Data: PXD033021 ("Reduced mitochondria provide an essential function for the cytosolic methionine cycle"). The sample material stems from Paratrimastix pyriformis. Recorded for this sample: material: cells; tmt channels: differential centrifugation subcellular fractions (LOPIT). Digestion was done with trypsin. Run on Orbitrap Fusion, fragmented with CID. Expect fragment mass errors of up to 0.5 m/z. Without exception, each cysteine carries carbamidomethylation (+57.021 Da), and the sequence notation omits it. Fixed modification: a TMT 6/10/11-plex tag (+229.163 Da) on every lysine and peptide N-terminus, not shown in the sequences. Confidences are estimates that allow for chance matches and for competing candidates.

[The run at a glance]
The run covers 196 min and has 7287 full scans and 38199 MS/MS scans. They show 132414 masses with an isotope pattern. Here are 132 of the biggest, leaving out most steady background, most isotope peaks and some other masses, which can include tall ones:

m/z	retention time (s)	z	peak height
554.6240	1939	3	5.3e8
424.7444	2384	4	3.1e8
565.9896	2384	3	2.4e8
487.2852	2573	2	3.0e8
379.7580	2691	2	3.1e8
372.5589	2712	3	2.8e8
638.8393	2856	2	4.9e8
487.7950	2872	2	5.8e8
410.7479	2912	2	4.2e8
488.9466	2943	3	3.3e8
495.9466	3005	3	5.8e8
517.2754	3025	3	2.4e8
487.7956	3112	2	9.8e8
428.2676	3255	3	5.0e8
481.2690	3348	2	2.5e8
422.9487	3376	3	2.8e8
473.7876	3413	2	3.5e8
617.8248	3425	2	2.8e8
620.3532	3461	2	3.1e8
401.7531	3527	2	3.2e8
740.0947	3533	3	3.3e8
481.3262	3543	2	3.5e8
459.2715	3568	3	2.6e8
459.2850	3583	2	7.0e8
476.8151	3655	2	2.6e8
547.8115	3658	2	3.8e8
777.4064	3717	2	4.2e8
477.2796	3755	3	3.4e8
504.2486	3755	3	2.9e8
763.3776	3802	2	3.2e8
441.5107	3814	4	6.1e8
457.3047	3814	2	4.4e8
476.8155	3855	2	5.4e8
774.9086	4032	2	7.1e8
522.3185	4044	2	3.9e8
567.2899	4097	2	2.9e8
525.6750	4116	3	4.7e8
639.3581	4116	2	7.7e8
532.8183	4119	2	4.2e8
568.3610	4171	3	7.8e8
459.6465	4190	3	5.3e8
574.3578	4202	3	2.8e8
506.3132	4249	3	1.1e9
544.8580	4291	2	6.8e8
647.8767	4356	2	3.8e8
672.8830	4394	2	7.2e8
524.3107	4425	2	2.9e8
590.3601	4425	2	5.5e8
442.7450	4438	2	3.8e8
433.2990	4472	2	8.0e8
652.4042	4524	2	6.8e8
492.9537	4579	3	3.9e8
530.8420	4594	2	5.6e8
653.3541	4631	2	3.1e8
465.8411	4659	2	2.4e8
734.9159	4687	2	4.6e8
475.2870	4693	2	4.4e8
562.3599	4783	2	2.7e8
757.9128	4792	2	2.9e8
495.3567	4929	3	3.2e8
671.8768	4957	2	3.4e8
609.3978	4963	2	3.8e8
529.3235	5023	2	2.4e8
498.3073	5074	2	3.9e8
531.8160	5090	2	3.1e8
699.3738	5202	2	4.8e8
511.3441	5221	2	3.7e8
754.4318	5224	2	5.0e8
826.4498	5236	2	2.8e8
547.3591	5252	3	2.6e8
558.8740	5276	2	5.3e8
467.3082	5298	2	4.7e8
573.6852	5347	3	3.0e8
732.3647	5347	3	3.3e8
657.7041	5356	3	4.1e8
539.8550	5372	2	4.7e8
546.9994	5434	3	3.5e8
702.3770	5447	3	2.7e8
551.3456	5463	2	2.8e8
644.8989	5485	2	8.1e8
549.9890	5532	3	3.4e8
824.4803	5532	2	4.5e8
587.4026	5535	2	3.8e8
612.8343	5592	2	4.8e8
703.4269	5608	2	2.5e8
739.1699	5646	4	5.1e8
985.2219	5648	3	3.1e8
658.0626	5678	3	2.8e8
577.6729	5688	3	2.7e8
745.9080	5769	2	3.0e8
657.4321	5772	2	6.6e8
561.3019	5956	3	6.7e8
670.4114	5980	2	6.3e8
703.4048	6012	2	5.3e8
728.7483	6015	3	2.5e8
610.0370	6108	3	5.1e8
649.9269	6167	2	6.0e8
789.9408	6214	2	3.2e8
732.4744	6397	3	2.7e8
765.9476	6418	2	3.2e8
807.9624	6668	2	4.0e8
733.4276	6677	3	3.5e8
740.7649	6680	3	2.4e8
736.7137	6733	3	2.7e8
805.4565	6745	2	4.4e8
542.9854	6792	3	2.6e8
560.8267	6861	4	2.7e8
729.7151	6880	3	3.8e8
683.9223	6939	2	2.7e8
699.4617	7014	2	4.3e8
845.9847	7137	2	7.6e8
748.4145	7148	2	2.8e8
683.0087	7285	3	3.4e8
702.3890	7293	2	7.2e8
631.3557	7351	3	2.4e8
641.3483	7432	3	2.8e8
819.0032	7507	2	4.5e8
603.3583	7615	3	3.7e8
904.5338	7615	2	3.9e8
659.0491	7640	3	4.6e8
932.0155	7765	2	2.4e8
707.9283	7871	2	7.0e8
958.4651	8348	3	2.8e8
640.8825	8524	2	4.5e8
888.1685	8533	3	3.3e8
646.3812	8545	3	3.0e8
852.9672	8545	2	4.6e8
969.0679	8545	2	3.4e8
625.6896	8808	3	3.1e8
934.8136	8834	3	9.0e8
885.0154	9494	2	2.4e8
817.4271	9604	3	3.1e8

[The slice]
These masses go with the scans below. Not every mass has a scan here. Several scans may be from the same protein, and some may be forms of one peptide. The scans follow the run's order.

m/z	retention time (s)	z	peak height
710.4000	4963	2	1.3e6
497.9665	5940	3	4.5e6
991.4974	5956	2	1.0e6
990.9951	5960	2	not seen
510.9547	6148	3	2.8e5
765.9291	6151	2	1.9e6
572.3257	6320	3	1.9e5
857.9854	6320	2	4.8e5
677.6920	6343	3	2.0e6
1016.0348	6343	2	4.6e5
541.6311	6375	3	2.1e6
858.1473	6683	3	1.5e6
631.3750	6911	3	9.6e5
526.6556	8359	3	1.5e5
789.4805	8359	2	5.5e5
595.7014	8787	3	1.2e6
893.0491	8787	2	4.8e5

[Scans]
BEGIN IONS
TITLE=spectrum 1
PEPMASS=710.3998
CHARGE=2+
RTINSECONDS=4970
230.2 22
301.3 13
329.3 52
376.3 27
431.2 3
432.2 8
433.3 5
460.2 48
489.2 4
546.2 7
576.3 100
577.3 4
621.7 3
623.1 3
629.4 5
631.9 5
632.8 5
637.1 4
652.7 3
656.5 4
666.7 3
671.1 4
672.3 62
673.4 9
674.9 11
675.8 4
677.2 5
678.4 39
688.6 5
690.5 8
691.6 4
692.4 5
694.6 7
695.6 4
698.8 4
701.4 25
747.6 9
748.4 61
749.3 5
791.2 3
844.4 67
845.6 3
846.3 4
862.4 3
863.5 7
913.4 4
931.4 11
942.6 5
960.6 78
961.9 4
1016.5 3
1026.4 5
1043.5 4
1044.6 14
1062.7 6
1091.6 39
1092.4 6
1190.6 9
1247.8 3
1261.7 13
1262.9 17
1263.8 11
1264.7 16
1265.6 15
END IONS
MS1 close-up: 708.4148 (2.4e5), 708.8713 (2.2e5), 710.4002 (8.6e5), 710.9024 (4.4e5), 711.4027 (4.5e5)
Labelled peaks:
y1	376.3
y2	489.2
y3	576.3
y5	748.4
y6	863.5
y7	960.6
y8	1091.6
b1	329.3
b2	460.2
b4	672.3
b6	844.4
b7	931.4
b8	1044.6
y7-H2O	942.6
b7-H2O	913.4
a1	301.3
a8	1016.5
y3 M+1	577.3
y5 M+1	749.3
y8 M+1	1092.4
Proposed peptide: VMPDGDSIK [99%]
Source protein: Uncharacterized protein (PAPYR_9237, A0ABQ8U8W0)

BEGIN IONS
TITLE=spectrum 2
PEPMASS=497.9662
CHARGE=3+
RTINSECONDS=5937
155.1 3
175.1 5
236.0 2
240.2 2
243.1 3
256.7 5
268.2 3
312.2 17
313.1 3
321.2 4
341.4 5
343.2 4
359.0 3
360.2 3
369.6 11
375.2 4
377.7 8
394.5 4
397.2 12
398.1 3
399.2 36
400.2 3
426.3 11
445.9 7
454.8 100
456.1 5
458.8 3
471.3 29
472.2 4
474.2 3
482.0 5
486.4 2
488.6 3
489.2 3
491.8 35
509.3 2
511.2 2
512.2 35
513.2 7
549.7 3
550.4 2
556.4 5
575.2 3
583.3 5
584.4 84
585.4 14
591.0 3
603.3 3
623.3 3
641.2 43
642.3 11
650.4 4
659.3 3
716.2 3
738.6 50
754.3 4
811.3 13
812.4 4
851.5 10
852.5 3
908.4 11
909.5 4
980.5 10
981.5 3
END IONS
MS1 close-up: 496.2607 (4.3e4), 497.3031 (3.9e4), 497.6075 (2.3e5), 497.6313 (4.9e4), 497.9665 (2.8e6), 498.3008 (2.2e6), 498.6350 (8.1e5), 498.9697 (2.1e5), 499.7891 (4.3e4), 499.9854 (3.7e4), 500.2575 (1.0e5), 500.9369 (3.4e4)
Labelled peaks:
y1	175.1
y2	312.2
y3	399.2
y4	512.2
y5	641.2
y5++	321.2
y6++	377.7
y7	811.3
y8	908.4
y8++	454.8
y9++	511.2
b1	343.2
b2	471.3
b3	584.4
b5	738.6
b5++	369.6
b6	851.5
b6++	426.3
b7	980.5
y5-H2O	623.3
y7-H2O++	397.2
a3	556.4
precursor-H2O+++	491.8
y3 M+1	400.2
b2 M+1	472.2
y4 M+1	513.2
b3 M+1	585.4
y5 M+1	642.3
y7 M+1	812.4
b6 M+1	852.5
y8 M+1	909.5
b7 M+1	981.5
Proposed peptide: IQLPGLELSHR [99%]
Source protein: 2-hydroxy-3-oxopropionate reductase (PAPYR_5753, A0ABQ8UJZ9)

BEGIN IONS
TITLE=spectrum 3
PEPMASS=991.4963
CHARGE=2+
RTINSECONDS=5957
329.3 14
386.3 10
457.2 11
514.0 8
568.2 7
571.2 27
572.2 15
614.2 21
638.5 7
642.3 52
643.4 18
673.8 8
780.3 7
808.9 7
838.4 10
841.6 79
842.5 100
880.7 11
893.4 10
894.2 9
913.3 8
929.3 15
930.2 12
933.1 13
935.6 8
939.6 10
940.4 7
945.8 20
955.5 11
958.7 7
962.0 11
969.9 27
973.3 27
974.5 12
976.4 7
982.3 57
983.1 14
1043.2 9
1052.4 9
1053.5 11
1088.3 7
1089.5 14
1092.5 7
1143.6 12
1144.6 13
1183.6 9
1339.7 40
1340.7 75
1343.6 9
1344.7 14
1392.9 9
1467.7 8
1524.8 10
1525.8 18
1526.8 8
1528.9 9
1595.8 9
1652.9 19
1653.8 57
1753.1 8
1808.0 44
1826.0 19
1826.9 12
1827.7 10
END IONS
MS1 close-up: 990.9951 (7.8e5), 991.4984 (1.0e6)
Labelled peaks:
y5	638.5
y7	929.3
y9	1143.6
y11	1339.7
y13	1467.7
y14	1524.8
y15	1595.8
y16	1652.9
b1	329.3
b2	386.3
b3	457.2
b5	571.2
b6	642.3
b8	838.4
b9	939.6
b10	1052.4
b11	1183.6
b12	1343.6
b14	1528.9
y6-H2O	780.3
precursor-H2O++	982.3
b6 M+1	643.4
b9 M+1	940.4
Proposed peptide: VGAGGAPVTLMCANYDR at M+1 [98%]
Source protein: Uncharacterized protein (PAPYR_9237, A0ABQ8U8W0)

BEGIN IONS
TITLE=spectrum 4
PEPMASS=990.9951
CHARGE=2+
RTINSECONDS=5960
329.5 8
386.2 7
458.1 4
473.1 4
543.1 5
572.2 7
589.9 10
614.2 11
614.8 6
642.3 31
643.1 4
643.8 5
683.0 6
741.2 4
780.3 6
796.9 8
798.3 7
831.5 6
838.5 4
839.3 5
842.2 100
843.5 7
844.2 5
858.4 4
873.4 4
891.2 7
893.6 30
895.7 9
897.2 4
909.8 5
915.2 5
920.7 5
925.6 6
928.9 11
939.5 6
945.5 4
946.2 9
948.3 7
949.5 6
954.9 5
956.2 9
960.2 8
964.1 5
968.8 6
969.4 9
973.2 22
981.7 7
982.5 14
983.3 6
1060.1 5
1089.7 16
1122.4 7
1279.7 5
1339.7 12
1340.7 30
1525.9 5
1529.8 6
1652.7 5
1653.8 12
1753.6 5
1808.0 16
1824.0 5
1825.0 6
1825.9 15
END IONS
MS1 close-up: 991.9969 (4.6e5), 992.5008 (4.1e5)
Labelled peaks:
y6	798.3
y9++	572.2
y11	1339.7
y16	1652.7
b1	329.5
b2	386.2
b6	642.3
b8	838.5
b9	939.5
y6-H2O	780.3
a6	614.2
b6 M+1	643.1
Proposed peptide: VGAGGAPVTLMCANYDR [75%]
Source protein: Uncharacterized protein (PAPYR_9237, A0ABQ8U8W0), if the peptide is right

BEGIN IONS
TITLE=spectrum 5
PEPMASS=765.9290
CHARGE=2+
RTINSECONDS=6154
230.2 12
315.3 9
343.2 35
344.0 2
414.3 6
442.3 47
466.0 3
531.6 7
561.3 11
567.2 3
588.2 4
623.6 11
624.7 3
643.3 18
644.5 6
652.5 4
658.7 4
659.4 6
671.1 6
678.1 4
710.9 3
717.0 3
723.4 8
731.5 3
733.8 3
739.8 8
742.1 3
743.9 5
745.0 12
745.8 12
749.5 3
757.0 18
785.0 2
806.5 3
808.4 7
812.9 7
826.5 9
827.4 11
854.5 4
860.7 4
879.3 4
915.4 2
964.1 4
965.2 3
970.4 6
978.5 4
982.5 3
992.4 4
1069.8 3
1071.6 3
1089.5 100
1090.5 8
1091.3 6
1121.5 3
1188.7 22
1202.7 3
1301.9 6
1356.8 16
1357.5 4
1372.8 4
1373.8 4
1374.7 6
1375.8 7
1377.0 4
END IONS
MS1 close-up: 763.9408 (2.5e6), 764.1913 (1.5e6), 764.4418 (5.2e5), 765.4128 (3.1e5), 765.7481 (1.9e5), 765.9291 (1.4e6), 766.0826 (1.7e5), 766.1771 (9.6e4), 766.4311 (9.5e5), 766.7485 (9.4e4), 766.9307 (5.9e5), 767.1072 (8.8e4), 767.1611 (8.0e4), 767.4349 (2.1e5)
Labelled peaks:
y7	808.4
y10	1089.5
y11	1188.7
b1	343.2
b2	442.3
b4	652.5
b5	723.4
b6	854.5
b7	982.5
b11	1356.8
y6-H2O	659.4
a1	315.3
a2	414.3
a6	826.5
precursor-H2O++	757.0
y10 M+1	1090.5
Proposed peptide: LVPLAMQSATDR [99%]
Source protein: Uncharacterized protein (PAPYR_9237, A0ABQ8U8W0)

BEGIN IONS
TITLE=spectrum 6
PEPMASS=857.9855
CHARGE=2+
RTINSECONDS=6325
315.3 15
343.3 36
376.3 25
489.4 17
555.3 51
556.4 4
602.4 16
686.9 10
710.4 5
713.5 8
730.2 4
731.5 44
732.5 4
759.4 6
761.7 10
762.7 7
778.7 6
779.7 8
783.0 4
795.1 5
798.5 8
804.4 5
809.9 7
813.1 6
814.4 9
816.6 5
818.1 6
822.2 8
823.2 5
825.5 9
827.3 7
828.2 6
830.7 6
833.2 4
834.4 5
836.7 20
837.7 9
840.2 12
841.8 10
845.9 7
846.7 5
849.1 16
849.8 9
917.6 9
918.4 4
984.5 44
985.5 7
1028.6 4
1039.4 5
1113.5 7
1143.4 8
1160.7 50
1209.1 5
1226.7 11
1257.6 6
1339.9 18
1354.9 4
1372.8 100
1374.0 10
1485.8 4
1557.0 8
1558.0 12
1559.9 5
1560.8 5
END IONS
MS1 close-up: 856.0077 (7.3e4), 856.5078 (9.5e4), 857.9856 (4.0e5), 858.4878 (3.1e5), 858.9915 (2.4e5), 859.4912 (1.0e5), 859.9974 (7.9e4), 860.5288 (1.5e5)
Labelled peaks:
y1	376.3
y2	489.4
y3	602.4
y4	731.5
y6	917.6
y8	1160.7
y10	1372.8
y10++	686.9
b1	343.3
b3	555.3
b5	798.5
b7	984.5
b8	1113.5
b9	1226.7
b10	1339.9
y4-H2O	713.5
y7-H2O	1028.6
y9-H2O	1257.6
y10-H2O	1354.9
a1	315.3
precursor-H2O++	849.1
precursor-NH3++	849.8
b3 M+1	556.4
y4 M+1	732.5
y6 M+1	918.4
b7 M+1	985.5
Proposed peptide: LPDNEADELIK [99%]
Source protein: Calmodulin A (PAPYR_734, A0ABQ8UX78)

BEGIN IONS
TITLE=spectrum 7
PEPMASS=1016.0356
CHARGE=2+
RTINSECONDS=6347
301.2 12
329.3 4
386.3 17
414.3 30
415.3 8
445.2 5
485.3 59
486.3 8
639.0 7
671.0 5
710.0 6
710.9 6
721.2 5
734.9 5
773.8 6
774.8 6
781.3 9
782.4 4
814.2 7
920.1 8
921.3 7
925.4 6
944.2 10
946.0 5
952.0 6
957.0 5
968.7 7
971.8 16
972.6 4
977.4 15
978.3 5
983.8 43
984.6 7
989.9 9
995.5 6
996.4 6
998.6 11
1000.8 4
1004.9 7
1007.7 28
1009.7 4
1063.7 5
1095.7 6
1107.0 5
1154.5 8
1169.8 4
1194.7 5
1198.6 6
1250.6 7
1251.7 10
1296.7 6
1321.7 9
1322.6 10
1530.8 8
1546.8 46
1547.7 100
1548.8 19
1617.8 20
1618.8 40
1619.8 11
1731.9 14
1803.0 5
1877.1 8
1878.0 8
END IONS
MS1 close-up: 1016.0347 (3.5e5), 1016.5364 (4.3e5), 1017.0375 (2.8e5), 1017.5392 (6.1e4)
Labelled peaks:
y3	329.3
y11	1250.6
y12	1321.7
y15	1546.8
y15++	773.8
y16	1617.8
b1	301.2
b2	414.3
b3	485.3
b7	781.3
b9	925.4
b11	1198.6
a2	386.3
a16	1731.9
b2 M+1	415.3
b3 M+1	486.3
b7 M+1	782.4
Proposed peptide: AIAPGAAGSWSLNNYGPR [99%]
Source protein: 2-hydroxy-3-oxopropionate reductase (PAPYR_5753, A0ABQ8UJZ9)

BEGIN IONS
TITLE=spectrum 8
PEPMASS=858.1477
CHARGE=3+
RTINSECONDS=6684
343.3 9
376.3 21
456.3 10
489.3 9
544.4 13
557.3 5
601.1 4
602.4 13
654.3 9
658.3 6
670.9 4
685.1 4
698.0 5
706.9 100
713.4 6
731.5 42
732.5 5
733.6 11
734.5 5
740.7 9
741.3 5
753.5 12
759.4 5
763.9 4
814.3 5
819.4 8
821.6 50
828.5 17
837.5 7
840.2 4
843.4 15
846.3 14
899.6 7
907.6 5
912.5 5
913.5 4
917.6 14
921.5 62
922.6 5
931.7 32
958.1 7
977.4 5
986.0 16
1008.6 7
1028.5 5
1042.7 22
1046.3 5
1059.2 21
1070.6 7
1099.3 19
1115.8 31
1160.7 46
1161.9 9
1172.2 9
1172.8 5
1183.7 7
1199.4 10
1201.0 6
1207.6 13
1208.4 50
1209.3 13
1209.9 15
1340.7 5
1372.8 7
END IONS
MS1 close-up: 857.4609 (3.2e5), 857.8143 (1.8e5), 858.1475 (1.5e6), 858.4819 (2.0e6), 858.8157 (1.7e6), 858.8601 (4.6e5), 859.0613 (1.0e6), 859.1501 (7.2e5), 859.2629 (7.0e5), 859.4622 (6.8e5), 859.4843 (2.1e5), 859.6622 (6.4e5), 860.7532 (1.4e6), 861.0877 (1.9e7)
Against scan 6, this peptide measures about 857.46 Da heavier. Recurring here: that scan's b1, y1, y2, y3, y4, y6, y8 and y10. Shifted by that mass, divided by the ion's charge: that scan's y10++ to 1115.8 (y18++ here).
Labelled peaks:
y1	376.3
y2	489.3
y3	602.4
y4	731.5
y5	846.3
y6	917.6
y8	1160.7
y10	1372.8
y12++	821.6
y14++	907.6
y15++	958.1
y16++	1008.6
y17++	1059.2
y18++	1115.8
b1	343.3
b2	456.3
b3	557.3
b4	658.3
b5	759.4
b7	931.7
b8++	544.4
b9++	601.1
b11++	706.9
b12++	763.9
b15++	921.5
b16++	986.0
b17++	1042.7
b18++	1099.3
y6-H2O	899.6
y7-H2O	1028.5
b8-NH3	1070.6
b11-H2O++	698.0
b15-H2O++	912.5
b13++ or y5-H2O	828.5
y4 M+1	732.5
y8 M+1	1161.9
Proposed peptide: LLTTTGDRLPDNEADELIK [99%]
Source protein: Calmodulin A (PAPYR_734, A0ABQ8UX78)

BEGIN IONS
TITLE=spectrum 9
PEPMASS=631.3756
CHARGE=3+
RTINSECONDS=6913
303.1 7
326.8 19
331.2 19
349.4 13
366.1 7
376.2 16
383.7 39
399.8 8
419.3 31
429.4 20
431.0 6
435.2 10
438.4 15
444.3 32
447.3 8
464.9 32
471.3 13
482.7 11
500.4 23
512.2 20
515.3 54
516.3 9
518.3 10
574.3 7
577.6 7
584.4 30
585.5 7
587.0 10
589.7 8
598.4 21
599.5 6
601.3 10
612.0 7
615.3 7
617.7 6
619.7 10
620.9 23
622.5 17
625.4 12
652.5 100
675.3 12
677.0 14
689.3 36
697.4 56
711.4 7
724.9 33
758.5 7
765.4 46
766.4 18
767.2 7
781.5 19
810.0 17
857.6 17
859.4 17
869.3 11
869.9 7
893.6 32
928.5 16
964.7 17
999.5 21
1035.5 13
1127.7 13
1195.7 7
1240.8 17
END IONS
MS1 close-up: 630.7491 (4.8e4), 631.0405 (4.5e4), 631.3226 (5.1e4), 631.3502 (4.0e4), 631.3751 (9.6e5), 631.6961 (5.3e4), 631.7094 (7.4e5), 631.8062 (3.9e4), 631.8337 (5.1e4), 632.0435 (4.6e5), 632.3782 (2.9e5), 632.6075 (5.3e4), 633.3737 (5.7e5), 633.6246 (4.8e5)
Labelled peaks:
y3	331.2
y4	444.3
y5	515.3
y6	652.5
y6++	326.8
y7	765.4
y7++	383.7
y8	893.6
y8++	447.3
y9	964.7
y9++	482.7
y10	1035.5
y10++	518.3
y11	1195.7
y11++	598.4
y13++	711.4
b2	471.3
b3	584.4
b4	697.4
b4++	349.4
b5	857.6
b5++	429.4
b6	928.5
b6++	464.9
b7	999.5
b7++	500.4
b8	1127.7
b9	1240.8
b9++	620.9
b10++	689.3
b11++	724.9
b12++	781.5
b13++	810.0
b14++	859.4
b9-H2O++	612.0
precursor-H2O+++	625.4
y5 M+1	516.3
b3 M+1	585.5
y7 M+1	766.4
Proposed peptide: IQLICAAQLHALGVR [99%]
Source protein: Uncharacterized protein (PAPYR_9237, A0ABQ8U8W0)

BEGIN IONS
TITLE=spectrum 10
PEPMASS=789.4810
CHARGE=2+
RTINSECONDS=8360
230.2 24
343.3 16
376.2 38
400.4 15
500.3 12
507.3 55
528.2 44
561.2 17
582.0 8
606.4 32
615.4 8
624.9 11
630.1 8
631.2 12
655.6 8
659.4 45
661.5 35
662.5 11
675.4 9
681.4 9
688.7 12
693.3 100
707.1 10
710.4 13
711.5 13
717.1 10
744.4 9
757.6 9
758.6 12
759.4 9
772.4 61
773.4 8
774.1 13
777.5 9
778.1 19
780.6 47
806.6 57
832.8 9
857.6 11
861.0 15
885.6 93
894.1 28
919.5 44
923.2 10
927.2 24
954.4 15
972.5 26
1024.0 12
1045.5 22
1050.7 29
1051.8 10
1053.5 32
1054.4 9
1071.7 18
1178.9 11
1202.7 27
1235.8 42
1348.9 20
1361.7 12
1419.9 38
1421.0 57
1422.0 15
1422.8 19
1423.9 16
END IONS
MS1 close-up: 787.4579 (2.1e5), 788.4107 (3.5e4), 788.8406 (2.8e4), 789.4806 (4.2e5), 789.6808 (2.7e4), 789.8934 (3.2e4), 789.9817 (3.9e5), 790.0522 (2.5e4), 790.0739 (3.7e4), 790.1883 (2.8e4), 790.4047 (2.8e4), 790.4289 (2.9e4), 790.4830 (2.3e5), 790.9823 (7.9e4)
Labelled peaks:
y1	376.2
y2	507.3
y3	606.4
y4	693.3
y5	806.6
y6	919.5
y7	1050.7
y8	1178.9
y9	1235.8
b1	343.3
b2	400.4
b3	528.2
b4	659.4
b5	772.4
b6	885.6
b7	972.5
b8	1071.7
b9	1202.7
y4-H2O	675.4
a3	500.3
a4	631.2
precursor-H2O++	780.6
b5 M+1	773.4
y7 M+1	1051.8
Proposed peptide: LGQMLISVMK [99%]
Source protein: Nuclear pore complex protein Nup54 (PAPYR_2475, A0ABQ8UPD0)

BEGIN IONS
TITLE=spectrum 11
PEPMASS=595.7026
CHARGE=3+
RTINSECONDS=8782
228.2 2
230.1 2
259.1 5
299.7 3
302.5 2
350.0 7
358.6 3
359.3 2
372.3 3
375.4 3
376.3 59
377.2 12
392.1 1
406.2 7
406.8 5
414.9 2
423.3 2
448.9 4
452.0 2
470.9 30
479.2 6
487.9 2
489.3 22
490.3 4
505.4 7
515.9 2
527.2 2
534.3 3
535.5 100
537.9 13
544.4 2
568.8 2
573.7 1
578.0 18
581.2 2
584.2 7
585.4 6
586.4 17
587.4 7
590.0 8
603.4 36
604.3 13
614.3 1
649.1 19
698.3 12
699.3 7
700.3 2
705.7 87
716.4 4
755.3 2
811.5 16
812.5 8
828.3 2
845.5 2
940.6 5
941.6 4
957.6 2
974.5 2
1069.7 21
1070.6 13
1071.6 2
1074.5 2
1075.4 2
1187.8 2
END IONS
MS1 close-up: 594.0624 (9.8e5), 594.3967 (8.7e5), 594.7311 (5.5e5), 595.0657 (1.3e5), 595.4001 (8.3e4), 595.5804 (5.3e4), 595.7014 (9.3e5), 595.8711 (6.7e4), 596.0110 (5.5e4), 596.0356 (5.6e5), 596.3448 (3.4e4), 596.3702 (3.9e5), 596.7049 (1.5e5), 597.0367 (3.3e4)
Labelled peaks:
y1	376.3
y2	489.3
y3	603.4
y4	716.4
y5	845.5
y6++	487.9
b4	698.3
b5	811.5
b5++	406.2
b6	940.6
b6++	470.9
b7	1069.7
b7++	535.5
b10++	705.7
y3-NH3	586.4
y6-NH3	957.6
b9++ or y9-H2O++	649.1
y1 M+1	377.2
y2 M+1	490.3
y3-NH3 M+1	587.4
y3 M+1	604.3
b5 M+1	812.5
b7 M+1	1070.6
Proposed peptide: IQNLLEEINLK [99%]
Source protein: Calmodulin A (PAPYR_734, A0ABQ8UX78)

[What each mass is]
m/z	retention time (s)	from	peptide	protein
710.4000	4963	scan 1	VMPDGDSIK	Uncharacterized protein (A0ABQ8U8W0)
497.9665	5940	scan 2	IQLPGLELSHR	2-hydroxy-3-oxopropionate reductase (A0ABQ8UJZ9)
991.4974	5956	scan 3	VGAGGAPVTLMCANYDR at M+1	Uncharacterized protein (A0ABQ8U8W0)
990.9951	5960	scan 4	VGAGGAPVTLMCANYDR (uncertain)	Uncharacterized protein (A0ABQ8U8W0), if the peptide is right
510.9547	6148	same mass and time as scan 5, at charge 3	LVPLAMQSATDR	Uncharacterized protein (A0ABQ8U8W0)
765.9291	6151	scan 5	LVPLAMQSATDR	Uncharacterized protein (A0ABQ8U8W0)
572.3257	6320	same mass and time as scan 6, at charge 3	LPDNEADELIK	Calmodulin A (A0ABQ8UX78)
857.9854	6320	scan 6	LPDNEADELIK	Calmodulin A (A0ABQ8UX78)
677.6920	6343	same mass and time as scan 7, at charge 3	AIAPGAAGSWSLNNYGPR	2-hydroxy-3-oxopropionate reductase (A0ABQ8UJZ9)
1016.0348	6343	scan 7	AIAPGAAGSWSLNNYGPR	2-hydroxy-3-oxopropionate reductase (A0ABQ8UJZ9)
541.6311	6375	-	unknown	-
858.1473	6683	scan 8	LLTTTGDRLPDNEADELIK	Calmodulin A (A0ABQ8UX78)
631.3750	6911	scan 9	IQLICAAQLHALGVR	Uncharacterized protein (A0ABQ8U8W0)
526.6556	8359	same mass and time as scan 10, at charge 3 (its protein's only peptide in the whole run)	LGQMLISVMK	Nuclear pore complex protein Nup54 (A0ABQ8UPD0) (rests on one peptide)
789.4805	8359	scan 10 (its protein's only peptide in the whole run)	LGQMLISVMK	Nuclear pore complex protein Nup54 (A0ABQ8UPD0) (rests on one peptide)
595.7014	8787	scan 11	IQNLLEEINLK	Calmodulin A (A0ABQ8UX78)
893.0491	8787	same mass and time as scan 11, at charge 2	IQNLLEEINLK	Calmodulin A (A0ABQ8UX78)

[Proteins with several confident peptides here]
- Scans 1, 3, 5 and 9: 4 peptides of Uncharacterized protein (PAPYR_9237, A0ABQ8U8W0). These scans cover residues 238-252, 286-306 and 315-331 of its 343 residues. Scan 4 may belong here too.
- Scans 2 and 7: 2 peptides of 2-hydroxy-3-oxopropionate reductase (PAPYR_5753, A0ABQ8UJZ9). These scans cover residues 210-227 and 258-268 of its 323 residues.
- Scans 6, 8 and 11: 3 peptides of Calmodulin A (PAPYR_734, A0ABQ8UX78). These scans cover residues 82-92 and 149-167 of its 202 residues.